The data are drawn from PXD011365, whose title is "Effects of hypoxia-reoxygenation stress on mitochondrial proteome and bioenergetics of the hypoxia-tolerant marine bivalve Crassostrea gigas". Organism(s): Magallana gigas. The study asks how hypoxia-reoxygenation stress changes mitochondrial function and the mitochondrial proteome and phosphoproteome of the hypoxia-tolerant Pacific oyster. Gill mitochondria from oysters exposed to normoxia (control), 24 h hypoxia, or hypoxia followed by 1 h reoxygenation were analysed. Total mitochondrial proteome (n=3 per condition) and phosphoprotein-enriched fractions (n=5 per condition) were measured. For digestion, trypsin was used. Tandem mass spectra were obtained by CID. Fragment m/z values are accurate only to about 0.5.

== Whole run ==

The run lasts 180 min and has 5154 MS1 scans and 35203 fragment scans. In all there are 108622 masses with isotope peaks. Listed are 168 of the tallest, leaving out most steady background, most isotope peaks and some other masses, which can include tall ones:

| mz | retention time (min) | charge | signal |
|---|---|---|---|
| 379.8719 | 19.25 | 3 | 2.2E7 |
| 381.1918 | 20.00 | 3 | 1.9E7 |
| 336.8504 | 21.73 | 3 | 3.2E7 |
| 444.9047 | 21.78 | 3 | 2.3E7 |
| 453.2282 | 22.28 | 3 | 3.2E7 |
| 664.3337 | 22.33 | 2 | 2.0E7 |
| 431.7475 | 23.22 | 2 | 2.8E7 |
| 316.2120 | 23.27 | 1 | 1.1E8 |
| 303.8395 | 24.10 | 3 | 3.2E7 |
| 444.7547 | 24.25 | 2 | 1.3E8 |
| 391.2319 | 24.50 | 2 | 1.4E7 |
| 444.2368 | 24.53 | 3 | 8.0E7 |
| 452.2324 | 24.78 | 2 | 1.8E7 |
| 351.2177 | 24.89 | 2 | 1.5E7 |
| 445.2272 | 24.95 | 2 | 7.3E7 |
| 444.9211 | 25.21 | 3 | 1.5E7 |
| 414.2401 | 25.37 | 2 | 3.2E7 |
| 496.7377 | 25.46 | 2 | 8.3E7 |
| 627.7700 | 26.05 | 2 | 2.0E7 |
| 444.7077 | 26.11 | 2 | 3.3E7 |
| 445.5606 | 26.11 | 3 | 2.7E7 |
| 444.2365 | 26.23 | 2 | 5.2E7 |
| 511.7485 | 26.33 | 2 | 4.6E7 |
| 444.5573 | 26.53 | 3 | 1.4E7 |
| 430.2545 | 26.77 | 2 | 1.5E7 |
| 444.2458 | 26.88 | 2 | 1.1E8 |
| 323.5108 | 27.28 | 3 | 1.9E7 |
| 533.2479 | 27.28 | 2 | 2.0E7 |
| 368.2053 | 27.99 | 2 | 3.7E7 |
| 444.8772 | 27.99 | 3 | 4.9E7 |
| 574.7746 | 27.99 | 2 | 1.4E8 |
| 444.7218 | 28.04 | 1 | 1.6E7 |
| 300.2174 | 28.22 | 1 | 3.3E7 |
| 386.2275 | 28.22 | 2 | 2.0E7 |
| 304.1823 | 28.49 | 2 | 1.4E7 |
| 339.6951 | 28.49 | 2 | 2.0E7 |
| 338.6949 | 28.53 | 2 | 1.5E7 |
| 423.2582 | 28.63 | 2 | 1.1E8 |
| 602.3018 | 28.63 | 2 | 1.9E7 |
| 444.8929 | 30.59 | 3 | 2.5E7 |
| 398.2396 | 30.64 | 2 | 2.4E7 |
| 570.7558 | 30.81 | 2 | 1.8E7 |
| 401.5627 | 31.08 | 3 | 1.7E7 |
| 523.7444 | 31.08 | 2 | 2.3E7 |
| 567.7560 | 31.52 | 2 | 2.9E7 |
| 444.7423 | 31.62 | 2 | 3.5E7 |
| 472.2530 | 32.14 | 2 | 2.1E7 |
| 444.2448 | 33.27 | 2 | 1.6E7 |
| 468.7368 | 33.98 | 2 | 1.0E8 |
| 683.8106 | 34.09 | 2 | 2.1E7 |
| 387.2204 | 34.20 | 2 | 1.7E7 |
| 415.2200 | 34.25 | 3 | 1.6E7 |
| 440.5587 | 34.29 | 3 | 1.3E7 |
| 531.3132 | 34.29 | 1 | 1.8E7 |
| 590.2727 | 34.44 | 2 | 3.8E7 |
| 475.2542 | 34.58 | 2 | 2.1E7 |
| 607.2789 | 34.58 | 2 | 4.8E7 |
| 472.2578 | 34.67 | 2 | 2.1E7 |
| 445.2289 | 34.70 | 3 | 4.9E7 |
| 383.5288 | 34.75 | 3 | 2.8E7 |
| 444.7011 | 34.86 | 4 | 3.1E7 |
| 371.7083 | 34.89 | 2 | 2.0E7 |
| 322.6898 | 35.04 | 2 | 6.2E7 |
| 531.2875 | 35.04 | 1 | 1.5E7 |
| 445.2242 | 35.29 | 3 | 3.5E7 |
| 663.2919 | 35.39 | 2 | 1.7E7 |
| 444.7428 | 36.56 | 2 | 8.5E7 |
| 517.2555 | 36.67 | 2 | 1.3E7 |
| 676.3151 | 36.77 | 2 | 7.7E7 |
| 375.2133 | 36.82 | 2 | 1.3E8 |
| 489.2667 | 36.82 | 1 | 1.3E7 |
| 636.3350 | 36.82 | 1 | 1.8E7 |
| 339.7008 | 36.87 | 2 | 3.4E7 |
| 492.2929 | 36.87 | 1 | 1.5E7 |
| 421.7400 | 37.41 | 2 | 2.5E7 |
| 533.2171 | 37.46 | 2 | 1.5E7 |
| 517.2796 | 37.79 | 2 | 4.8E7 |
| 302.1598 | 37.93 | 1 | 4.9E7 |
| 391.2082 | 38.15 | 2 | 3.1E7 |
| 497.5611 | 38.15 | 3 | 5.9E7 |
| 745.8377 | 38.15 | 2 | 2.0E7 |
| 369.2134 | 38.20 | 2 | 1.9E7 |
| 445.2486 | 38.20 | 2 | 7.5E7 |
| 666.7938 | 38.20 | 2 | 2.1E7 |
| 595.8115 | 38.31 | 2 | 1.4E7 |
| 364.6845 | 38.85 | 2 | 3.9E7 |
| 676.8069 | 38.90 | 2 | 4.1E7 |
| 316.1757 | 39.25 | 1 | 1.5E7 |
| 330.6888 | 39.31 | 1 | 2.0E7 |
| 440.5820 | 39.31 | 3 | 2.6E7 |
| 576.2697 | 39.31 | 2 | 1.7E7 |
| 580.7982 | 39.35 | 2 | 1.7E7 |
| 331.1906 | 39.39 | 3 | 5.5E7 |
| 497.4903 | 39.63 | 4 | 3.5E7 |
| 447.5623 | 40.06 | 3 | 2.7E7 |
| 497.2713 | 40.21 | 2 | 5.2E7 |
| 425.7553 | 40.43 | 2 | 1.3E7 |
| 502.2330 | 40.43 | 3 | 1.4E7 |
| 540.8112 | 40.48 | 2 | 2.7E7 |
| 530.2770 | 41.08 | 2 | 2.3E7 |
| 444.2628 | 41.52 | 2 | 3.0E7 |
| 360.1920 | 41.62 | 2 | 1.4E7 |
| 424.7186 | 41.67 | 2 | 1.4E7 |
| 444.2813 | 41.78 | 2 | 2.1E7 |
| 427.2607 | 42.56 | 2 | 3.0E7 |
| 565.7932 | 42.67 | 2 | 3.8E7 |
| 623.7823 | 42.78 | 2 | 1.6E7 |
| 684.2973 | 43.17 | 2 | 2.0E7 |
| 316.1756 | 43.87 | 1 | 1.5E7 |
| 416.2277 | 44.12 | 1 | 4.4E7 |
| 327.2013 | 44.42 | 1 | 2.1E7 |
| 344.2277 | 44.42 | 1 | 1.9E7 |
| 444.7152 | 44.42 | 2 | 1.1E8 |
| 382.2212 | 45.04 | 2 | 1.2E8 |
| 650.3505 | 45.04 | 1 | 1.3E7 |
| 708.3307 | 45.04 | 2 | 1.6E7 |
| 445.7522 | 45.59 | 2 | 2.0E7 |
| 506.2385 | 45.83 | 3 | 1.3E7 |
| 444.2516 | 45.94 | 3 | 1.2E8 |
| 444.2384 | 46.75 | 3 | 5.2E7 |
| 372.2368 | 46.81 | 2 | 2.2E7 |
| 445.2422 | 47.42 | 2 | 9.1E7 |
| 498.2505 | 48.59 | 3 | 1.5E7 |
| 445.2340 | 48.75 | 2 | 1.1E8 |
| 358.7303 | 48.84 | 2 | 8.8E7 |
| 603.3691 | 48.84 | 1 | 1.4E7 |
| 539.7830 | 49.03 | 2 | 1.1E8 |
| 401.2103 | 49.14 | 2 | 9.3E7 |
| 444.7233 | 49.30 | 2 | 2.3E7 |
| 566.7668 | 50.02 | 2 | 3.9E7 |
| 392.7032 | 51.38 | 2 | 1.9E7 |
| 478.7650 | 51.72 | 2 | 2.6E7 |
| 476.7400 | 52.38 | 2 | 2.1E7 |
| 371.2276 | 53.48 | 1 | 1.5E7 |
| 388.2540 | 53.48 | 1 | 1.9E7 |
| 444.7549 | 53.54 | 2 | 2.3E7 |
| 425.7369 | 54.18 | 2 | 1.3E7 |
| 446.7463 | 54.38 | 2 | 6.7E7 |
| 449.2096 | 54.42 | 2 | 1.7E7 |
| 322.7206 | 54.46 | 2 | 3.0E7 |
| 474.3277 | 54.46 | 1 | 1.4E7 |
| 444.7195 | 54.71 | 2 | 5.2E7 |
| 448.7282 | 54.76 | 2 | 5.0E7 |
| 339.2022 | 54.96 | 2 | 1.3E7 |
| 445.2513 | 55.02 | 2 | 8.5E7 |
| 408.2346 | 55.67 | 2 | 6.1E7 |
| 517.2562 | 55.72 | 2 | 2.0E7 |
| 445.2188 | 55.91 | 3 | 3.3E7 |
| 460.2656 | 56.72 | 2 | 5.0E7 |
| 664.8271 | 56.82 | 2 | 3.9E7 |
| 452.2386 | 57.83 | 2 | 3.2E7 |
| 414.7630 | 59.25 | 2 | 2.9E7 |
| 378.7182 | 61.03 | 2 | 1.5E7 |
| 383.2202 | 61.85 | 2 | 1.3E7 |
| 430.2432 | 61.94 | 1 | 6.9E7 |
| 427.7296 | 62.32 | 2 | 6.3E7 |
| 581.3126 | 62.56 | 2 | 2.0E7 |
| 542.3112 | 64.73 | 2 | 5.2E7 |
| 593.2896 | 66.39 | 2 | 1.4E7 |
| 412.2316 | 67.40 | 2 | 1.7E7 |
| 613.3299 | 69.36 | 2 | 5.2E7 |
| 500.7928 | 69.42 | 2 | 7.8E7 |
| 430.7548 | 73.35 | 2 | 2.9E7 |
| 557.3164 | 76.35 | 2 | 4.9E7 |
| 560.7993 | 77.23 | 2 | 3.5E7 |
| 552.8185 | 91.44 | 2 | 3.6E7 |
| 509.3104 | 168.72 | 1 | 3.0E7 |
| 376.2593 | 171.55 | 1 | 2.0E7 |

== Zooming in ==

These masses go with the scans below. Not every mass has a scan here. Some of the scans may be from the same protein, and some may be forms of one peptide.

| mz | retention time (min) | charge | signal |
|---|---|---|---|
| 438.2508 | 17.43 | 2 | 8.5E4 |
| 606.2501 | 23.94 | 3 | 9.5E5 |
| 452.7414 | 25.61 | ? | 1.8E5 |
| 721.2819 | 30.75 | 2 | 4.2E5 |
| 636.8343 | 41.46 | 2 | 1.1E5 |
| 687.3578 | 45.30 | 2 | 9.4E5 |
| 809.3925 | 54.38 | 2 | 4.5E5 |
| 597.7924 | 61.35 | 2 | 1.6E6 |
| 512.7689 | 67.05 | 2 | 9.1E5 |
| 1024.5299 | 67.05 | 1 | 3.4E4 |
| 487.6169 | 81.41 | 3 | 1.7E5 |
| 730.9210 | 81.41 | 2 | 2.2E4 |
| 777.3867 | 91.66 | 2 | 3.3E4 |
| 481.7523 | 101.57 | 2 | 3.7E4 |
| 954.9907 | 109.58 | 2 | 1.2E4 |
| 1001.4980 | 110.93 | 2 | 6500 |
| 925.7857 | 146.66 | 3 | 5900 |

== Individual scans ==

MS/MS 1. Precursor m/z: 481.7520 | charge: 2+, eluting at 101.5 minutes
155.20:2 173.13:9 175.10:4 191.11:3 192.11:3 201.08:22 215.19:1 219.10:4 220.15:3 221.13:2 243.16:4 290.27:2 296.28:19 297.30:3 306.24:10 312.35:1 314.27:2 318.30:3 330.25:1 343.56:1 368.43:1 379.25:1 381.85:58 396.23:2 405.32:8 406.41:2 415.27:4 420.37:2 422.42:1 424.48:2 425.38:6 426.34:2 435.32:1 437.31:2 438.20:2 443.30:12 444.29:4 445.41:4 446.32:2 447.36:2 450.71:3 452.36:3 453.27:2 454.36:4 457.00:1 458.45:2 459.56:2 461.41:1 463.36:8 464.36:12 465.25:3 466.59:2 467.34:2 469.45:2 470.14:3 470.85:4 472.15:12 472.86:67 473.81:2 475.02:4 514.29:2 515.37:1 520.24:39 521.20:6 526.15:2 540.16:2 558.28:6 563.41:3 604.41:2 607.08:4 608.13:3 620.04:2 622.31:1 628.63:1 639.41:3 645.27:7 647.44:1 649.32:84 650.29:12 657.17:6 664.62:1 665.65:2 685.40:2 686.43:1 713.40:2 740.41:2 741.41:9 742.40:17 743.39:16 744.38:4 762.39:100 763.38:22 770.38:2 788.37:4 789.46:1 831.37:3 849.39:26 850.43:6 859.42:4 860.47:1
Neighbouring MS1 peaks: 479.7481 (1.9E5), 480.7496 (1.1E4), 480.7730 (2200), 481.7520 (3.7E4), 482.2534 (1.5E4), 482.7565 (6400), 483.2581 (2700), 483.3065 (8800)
Peak assignments:
173.13,a2+
175.10,y1+
201.08,b2+
296.28,b3-H2O+
306.24,y2+
314.27,b3+
381.85,y6++
405.32,y3+
406.41,y3+ M+1
415.27,a4+
443.30,b4+
444.29,b4+ M+1
472.86,precursor-H2O++
520.24,y4+
521.20,y4+ M+1
558.28,b5+
639.41,b6-H2O+
649.32,y5+
650.29,y5+ M+1
762.39,y6+
763.38,y6+ M+1
788.37,b7+
789.46,b7+ M+1
831.37,y7-H2O+
849.39,y7+
850.43,y7+ M+1
Top hit: LSIEDVMR
Confidence: almost certain, 99%

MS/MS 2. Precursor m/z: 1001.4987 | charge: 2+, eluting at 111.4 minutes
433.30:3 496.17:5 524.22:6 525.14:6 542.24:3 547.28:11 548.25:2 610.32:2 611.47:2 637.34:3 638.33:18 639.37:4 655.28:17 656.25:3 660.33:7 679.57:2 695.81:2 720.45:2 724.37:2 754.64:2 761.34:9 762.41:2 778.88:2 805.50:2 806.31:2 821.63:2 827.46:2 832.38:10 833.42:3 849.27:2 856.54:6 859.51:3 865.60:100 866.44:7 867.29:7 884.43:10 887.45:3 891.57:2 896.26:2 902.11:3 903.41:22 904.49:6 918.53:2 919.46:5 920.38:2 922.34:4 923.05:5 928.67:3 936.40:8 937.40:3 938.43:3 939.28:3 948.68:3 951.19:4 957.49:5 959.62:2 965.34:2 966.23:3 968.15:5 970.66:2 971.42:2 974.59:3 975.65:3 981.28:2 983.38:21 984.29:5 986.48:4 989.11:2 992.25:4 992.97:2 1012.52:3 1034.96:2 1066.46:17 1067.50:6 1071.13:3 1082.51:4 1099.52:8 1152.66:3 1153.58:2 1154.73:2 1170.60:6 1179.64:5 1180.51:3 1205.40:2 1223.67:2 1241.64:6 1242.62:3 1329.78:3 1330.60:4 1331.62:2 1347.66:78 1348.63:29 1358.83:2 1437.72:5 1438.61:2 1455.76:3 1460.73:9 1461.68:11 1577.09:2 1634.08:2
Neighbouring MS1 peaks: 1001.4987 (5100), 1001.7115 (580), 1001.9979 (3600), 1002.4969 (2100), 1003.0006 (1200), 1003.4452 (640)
Peak assignments:
433.30,y4+
524.22,b6-H2O+
525.14,b6-NH3+
542.24,b6+
547.28,y5+
548.25,y5+ M+1
637.34,b7-H2O+
638.33,b7-NH3+
639.37,b7-NH3+ M+1
655.28,b7+
656.25,b7+ M+1
660.33,y6+
724.37,a8+
761.34,y7+
762.41,y7+ M+1
806.31,b9-NH3+
832.38,y8+
833.42,y8+ M+1
865.60,y17++
903.41,y9+
904.49,y9+ M+1
918.53,b10-H2O+
919.46,b10-NH3+
920.38,b10-NH3+ M+1
936.40,b10+
937.40,b10+ M+1
1066.46,y10+
1067.50,y10+ M+1
1082.51,b11-NH3+
1099.52,b11+
1170.60,b12+
1179.64,y11+
1180.51,y11+ M+1
1223.67,b13-H2O+
1241.64,b13+
1242.62,b13+ M+1
1330.60,y13-NH3+
1331.62,y13-NH3+ M+1
1347.66,y13+
1348.63,y13+ M+1
1437.72,b15-H2O+
1455.76,b15+
1460.73,y14+
Top hit: TGNPGDLPALYAATINDNGK
Confidence: almost certain, 99%

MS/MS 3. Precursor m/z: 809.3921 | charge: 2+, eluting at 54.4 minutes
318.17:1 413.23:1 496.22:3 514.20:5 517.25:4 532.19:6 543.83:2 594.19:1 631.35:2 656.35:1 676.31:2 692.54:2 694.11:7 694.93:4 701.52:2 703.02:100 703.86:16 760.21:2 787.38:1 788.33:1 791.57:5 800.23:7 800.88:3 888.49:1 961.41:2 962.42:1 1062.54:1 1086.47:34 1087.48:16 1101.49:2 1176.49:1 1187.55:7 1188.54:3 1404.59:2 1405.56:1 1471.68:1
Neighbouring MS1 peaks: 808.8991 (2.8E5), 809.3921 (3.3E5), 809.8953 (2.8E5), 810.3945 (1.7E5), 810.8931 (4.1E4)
Peak assignments:
514.20,b5-H2O+
517.25,y4+
532.19,b5+
631.35,y5+
692.54,y12-H2O++
760.21,y6+
800.23,precursor-H2O++
1086.47,y9+
1087.48,y9+ M+1
1101.49,b10+
1187.55,y10+
1188.54,y10+ M+1
1471.68,b13+
Top hit: TDTLTPTQENPC(+57.02)LK
Confidence: almost certain, 99%

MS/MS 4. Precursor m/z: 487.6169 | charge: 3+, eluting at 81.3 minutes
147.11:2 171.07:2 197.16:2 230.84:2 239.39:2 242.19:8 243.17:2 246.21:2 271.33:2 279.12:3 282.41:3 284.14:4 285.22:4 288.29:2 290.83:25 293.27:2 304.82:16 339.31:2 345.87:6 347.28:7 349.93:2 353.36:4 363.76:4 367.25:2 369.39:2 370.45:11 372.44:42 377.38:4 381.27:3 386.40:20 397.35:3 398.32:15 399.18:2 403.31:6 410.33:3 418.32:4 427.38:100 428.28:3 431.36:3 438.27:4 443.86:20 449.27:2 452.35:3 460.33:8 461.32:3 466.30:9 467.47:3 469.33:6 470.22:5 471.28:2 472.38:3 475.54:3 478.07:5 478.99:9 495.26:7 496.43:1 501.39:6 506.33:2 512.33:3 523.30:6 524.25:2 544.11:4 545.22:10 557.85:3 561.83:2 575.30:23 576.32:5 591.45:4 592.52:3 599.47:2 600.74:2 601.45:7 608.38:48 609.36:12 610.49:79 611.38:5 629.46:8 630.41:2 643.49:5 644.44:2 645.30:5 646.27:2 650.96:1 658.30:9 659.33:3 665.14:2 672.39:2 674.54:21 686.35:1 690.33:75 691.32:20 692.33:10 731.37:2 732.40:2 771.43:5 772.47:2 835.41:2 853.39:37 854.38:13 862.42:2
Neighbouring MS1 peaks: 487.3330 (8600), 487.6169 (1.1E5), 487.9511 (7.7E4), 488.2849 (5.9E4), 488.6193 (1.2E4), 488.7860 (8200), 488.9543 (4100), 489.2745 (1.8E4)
Peak assignments:
147.11,y1+
242.19,b2+
304.82,b6++
347.28,y3+
386.40,b7++
427.38,y7++
438.27,b4+
443.86,b8++
460.33,y4+
461.32,y4+ M+1
495.26,b5+
496.43,b5+ M+1
512.33,y9++
575.30,y5+
576.32,y5+ M+1
608.38,b6+ or b11++
610.49,y11++
658.30,b12++
674.54,y12++
690.33,y6+
691.32,y6+ M+1
771.43,b7+
772.47,b7+ M+1
853.39,y7+
854.38,y7+ M+1
Top hit: IKPVGLYDDLTVK
Confidence: almost certain, 99%

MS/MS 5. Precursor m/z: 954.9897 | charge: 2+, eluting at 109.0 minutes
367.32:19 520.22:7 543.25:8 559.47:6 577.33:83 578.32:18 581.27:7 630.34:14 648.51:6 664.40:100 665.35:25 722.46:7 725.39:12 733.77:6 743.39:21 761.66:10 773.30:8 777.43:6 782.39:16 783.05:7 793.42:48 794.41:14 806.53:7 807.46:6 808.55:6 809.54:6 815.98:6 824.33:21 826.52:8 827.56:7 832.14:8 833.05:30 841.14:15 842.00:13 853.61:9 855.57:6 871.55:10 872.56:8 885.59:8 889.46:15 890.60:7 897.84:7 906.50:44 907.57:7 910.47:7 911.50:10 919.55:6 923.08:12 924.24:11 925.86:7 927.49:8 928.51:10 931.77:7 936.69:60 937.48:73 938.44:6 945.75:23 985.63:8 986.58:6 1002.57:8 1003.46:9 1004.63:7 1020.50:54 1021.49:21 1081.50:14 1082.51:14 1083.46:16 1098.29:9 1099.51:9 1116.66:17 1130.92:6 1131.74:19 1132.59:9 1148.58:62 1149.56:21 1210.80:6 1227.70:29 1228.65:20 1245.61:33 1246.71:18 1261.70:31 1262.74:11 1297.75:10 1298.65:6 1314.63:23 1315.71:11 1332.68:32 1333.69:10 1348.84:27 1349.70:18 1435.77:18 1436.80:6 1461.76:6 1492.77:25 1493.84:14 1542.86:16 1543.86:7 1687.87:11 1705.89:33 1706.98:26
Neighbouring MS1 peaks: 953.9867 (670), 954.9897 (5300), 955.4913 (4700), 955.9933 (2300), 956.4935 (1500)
Peak assignments: none made
Top hit: unassigned

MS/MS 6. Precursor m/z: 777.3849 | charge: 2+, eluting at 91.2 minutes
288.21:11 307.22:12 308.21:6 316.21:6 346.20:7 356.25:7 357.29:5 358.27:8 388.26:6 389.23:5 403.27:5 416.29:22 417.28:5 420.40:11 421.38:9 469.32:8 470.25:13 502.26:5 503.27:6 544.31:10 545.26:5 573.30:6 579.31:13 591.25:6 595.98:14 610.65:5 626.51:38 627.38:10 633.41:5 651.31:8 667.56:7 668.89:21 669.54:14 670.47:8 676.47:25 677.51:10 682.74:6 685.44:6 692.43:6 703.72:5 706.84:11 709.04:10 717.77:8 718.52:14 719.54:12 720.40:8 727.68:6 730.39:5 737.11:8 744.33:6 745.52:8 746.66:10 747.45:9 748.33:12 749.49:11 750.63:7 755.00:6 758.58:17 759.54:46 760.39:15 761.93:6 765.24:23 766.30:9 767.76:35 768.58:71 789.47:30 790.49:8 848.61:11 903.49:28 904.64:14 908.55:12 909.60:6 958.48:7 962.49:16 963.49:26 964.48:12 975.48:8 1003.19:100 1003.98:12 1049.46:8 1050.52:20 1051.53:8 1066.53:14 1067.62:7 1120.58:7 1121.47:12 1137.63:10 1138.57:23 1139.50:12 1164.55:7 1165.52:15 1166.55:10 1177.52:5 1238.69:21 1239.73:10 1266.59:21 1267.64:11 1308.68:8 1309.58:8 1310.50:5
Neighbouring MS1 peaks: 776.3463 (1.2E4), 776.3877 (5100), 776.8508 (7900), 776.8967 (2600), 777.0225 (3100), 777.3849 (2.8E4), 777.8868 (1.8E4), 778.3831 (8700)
Peak assignments:
288.21,y3+
316.21,b2+
416.29,y4+
470.25,b4-H2O+
579.31,y5+
633.41,b5-H2O+
651.31,b5+
692.43,y6+
748.33,b6-NH3+
765.24,b6+
766.30,b6+ M+1
768.58,precursor-H2O++
789.47,y7+
790.49,y7+ M+1
903.49,y8+
904.64,y8+ M+1
958.48,b8-NH3+
975.48,b8+
1066.53,y9+
1067.62,y9+ M+1
1121.47,b9-NH3+
1137.63,y10+
1138.57,b9+
1139.50,b9+ M+1
1238.69,y11+
1239.73,y11+ M+1
1266.59,b10+
1267.64,b10+ M+1
Top hit: WETAYNPLYKPAT
Confidence: almost certain, 99%

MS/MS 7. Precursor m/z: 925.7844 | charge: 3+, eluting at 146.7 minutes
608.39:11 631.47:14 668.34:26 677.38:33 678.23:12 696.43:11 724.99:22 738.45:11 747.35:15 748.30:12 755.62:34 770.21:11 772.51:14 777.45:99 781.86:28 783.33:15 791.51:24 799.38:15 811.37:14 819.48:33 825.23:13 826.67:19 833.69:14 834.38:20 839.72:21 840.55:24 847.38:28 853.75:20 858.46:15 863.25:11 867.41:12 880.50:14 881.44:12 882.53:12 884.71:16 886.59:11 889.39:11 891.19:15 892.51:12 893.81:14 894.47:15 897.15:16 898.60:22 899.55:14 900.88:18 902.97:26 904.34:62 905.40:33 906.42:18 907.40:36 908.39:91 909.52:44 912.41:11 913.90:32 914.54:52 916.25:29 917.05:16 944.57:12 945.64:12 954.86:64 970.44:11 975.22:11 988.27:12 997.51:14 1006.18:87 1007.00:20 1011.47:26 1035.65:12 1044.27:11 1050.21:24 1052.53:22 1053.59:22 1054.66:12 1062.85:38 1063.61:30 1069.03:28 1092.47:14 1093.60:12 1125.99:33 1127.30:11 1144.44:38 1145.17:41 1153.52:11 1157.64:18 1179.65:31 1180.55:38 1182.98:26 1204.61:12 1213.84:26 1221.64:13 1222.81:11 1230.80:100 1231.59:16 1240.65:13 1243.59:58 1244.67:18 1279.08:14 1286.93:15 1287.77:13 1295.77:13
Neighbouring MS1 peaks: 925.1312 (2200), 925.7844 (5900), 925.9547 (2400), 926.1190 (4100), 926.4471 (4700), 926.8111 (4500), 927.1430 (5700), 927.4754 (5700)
Peak assignments:
677.38,y6+
678.23,y6+ M+1
755.62,y14++
791.51,y7+
819.48,y15++
1006.18,y18++
1050.21,b18++
1052.53,y9+
1062.85,y19++
1144.44,y20++
1153.52,y10+
1180.55,y21++
1230.80,y22++
1240.65,y11+
Top hit: WETAYNPLYKPATSTFNNPTFGQK
Confidence: almost certain, 99%

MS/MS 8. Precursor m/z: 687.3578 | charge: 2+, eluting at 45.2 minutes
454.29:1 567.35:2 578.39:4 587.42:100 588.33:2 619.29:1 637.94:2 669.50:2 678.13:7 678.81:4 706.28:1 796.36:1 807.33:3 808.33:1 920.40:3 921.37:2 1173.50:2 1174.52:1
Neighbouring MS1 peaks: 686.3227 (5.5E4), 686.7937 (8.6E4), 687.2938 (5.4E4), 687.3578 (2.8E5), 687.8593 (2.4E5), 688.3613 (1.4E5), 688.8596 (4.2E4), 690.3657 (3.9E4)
Peak assignments:
567.35,b6+
587.42,y10++
706.28,y5+
796.36,b8+
807.33,y6+
808.33,y6+ M+1
920.40,y7+
921.37,y7+ M+1
1173.50,y10+
1174.52,y10+ M+1
Top hit: VTPGVLTQEQC(+71.04)K
Confidence: more likely than not, 70%
Next best: anything else (less likely, 30%)

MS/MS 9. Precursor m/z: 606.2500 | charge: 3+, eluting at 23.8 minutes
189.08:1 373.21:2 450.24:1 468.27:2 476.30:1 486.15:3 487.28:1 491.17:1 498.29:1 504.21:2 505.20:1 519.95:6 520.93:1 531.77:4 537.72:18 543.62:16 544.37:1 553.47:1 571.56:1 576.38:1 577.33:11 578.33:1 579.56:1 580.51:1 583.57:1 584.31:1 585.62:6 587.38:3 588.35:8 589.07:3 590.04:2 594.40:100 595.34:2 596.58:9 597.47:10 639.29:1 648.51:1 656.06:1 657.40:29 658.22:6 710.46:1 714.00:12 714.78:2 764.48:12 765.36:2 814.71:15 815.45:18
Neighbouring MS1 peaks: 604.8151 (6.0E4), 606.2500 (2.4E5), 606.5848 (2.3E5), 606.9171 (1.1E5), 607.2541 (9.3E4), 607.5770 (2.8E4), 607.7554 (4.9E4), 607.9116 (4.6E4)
Peak assignments:
486.15,b5-H2O+
487.28,b5-H2O+ M+1
504.21,b5+
519.95,y9++
537.72,y14-H2O+++
543.62,y14+++
577.33,y10++
657.40,y11++
714.00,y12++
764.48,y13++
814.71,y14++
Top hit: STTTLC(+57.02)N(+0.98)GRGEC(+57.02)SC(+57.02)GR
Confidence: highly likely, 95%

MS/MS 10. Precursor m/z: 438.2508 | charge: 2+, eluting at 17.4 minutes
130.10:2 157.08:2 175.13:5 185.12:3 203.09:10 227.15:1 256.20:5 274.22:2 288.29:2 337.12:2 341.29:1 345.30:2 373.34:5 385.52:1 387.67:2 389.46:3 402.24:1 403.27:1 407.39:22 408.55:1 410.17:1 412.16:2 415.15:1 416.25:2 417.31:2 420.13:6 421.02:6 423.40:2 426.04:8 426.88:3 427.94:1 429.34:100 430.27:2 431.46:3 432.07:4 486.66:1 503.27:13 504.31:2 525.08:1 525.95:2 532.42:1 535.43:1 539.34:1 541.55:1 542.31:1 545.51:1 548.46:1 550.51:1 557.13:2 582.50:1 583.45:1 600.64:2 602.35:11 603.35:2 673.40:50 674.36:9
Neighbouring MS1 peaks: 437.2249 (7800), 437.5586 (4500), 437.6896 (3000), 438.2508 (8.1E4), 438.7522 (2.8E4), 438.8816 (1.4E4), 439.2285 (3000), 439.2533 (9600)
Peak assignments:
157.08,y1-H2O+
185.12,b2-H2O+
203.09,b2+
256.20,b3-H2O+
274.22,b3+
337.12,y6++
345.30,a4+
373.34,b4+
429.34,precursor-H2O++
503.27,y4+
504.31,y4+ M+1
602.35,y5+
603.35,y5+ M+1
673.40,y6+
674.36,y6+ M+1
Top hit: TTAVNTIR
Confidence: almost certain, 99%

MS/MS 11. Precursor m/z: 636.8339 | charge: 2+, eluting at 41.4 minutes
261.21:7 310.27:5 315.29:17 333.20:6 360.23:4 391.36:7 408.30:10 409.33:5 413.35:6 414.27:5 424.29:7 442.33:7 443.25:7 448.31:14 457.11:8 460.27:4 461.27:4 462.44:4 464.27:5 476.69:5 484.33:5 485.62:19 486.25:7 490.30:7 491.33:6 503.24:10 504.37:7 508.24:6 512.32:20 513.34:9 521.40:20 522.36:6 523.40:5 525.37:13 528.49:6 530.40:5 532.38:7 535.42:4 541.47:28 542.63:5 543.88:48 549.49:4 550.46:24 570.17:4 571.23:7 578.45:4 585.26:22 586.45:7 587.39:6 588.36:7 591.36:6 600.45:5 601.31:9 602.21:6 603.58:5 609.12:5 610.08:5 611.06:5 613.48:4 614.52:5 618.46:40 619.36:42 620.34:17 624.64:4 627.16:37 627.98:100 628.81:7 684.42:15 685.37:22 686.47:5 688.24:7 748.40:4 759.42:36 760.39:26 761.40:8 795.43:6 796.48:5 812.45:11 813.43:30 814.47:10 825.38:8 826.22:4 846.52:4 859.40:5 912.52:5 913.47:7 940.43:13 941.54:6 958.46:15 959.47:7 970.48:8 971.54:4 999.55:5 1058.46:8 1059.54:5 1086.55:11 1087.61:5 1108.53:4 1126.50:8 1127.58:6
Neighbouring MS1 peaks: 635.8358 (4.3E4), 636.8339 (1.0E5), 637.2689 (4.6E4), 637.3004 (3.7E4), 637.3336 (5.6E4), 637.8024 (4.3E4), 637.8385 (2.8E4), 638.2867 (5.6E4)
Peak assignments:
315.29,y3+
333.20,a4+
442.33,b5-H2O+
460.27,b5+
525.37,y5+
543.88,y10++
571.23,b6-NH3+
588.36,b6+
627.98,precursor-H2O++
685.37,y6+
686.47,y6+ M+1
748.40,b7+
813.43,y7+
814.47,y7+ M+1
912.52,y8+
940.43,b9-H2O+
958.46,b9+
959.47,b9+ M+1
999.55,y9+
1086.55,y10+
1087.61,y10+ M+1
1108.53,b11-H2O+
1126.50,b11+
1127.58,b11+ M+1
Top hit: SVSSVQC(+57.02)PLPAK
Confidence: almost certain, 99%

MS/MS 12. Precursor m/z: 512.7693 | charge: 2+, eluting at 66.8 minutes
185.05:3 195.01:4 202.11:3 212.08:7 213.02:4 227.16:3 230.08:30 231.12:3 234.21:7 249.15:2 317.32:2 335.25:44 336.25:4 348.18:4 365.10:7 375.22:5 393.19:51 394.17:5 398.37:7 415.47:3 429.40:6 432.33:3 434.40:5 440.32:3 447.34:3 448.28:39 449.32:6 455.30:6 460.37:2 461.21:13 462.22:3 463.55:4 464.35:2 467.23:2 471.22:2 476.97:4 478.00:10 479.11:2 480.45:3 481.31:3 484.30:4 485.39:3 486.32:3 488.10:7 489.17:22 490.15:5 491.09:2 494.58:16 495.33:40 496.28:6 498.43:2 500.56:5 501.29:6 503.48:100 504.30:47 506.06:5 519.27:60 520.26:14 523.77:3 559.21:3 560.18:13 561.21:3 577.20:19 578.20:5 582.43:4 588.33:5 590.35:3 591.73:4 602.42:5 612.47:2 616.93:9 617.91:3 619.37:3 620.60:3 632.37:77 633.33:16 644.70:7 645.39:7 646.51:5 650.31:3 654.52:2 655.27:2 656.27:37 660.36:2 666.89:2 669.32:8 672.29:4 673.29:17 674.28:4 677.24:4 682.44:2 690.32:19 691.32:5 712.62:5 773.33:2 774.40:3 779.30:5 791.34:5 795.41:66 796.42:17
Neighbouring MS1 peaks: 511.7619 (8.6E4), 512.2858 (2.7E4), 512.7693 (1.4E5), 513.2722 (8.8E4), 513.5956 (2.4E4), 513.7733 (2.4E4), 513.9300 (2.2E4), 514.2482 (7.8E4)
Peak assignments:
202.11,a2+
212.08,b2-H2O+
230.08,b2+
234.21,y2+
335.25,y3+
365.10,a3+
393.19,b3+
394.17,b3+ M+1
448.28,y4+
449.32,y4+ M+1
489.17,b4-NH3+
490.15,b4-NH3+ M+1
501.29,y5-H2O+
503.48,precursor-H2O++
519.27,y5+
520.26,y5+ M+1
559.21,b5-H2O+
560.18,b5-NH3+
561.21,b5-NH3+ M+1
577.20,b5+
578.20,b5+ M+1
632.37,y6+
633.33,y6+ M+1
672.29,b6-H2O+
673.29,b6-NH3+
674.28,b6-NH3+ M+1
690.32,b6+
691.32,b6+ M+1
773.33,b7-H2O+
791.34,b7+
795.41,y7+
796.42,y7+ M+1
Top hit: DNYLAITSK
Confidence: almost certain, 99%

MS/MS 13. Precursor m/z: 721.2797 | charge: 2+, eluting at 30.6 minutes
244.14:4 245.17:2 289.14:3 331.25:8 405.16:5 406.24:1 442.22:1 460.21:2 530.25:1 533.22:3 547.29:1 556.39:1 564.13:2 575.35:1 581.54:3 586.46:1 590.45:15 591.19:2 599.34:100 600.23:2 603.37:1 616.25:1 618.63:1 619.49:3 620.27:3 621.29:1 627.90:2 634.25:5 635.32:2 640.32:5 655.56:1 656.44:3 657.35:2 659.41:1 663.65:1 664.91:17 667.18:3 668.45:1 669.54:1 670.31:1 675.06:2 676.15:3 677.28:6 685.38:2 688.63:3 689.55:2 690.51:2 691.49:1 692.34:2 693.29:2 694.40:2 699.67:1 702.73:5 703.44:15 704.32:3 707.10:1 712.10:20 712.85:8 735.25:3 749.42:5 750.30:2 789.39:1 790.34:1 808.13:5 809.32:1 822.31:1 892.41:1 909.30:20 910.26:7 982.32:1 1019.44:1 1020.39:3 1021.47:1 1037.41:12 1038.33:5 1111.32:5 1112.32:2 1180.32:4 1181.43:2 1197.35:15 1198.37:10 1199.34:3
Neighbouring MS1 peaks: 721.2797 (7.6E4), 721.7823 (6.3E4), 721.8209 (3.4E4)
Peak assignments:
244.14,y2+
331.25,y3+
405.16,b3+
406.24,b3+ M+1
533.22,b4+
590.45,y9-H2O++
599.34,y9++
620.27,y5+
621.29,y5+ M+1
664.91,y10++
712.10,precursor-H2O++
735.25,y6+
909.30,y7+
910.26,y7+ M+1
1020.39,y8-NH3+
1021.47,y8-NH3+ M+1
1037.41,y8+
1038.33,y8+ M+1
1111.32,b8+
1112.32,b8+ M+1
1197.35,y9+
Top hit: LMC(+57.02)QC(+71.04)DC(+57.02)ESPK
Confidence: highly likely, 90%

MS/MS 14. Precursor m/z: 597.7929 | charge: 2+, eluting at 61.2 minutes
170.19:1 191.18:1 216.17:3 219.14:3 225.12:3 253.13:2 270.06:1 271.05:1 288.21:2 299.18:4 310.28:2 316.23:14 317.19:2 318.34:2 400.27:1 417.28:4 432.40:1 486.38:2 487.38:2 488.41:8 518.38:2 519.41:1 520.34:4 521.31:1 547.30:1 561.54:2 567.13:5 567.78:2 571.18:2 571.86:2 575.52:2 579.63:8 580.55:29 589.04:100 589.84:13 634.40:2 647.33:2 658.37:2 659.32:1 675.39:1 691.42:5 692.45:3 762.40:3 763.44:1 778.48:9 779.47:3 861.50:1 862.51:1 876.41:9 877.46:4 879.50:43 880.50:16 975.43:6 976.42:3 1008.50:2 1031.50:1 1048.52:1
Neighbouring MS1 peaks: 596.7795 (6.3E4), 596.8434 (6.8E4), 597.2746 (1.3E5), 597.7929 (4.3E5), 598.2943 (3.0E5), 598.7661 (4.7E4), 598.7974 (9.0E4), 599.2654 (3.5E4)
Peak assignments:
288.21,a2+
299.18,b2-NH3+
316.23,b2+
417.28,b3+
486.38,b4-H2O+
520.34,y4+
521.31,y4+ M+1
589.04,precursor-H2O++
647.33,a6+
658.37,b6-NH3+
659.32,b6-NH3+ M+1
691.42,y6+
778.48,y7+
779.47,y7+ M+1
879.50,y8+
880.50,y8+ M+1
1008.50,y9+
1048.52,b9+
Top hit: WETSGNPIYK
Confidence: almost certain, 99%

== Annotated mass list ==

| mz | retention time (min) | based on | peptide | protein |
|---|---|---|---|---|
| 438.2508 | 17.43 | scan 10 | TTAVNTIR | Integrin beta (A0A8W8M579) |
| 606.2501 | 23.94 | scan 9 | STTTLC(+57.02)N(+0.98)GRGEC(+57.02)SC(+57.02)GR | Integrin beta (A0A8W8M579) |
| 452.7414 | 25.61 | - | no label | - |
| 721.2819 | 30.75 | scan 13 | LMC(+57.02)QC(+71.04)DC(+57.02)ESPK | Integrin beta (A0A8W8M579) |
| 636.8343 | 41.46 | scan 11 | SVSSVQC(+57.02)PLPAK | von Willebrand factor D and EGF domain-containing protein (A0A8W8ILS9) |
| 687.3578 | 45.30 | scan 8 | VTPGVLTQEQC(+71.04)K (uncertain) | Integrin beta (A0A8W8M579), if the peptide is right |
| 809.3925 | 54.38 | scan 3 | TDTLTPTQENPC(+57.02)LK | Integrin beta (A0A8W8M579) |
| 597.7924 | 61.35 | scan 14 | WETSGNPIYK | Integrin beta (A0A8W8M579) |
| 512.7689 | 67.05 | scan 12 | DNYLAITSK | Integrin beta (A0A8W8M579) |
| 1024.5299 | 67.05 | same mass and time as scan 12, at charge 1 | DNYLAITSK | Integrin beta (A0A8W8M579) |
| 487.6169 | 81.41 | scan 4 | IKPVGLYDDLTVK | Integrin beta (A0A8W8M579) |
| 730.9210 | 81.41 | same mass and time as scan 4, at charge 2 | IKPVGLYDDLTVK | Integrin beta (A0A8W8M579) |
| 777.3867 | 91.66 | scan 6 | WETAYNPLYKPAT | a variant or close relative of Integrin beta (A0A8W8M579) |
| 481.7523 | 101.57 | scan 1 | LSIEDVMR | non-specific serine/threonine protein kinase (A0A8W8LS04) |
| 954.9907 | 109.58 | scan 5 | no label | - |
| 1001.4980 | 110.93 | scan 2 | TGNPGDLPALYAATINDNGK | Sema domain-containing protein (A0A8W8HS29) |
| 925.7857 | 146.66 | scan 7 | WETAYNPLYKPATSTFNNPTFGQK | a variant or close relative of Integrin beta (A0A8W8M579) |

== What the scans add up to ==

- Scans 3, 4, 6, 7, 9, 10, 12, 13 and 14: 9 peptides of Integrin beta (A0A8W8M579, Magallana gigas) or of its close relatives. Scan 8 may belong here too.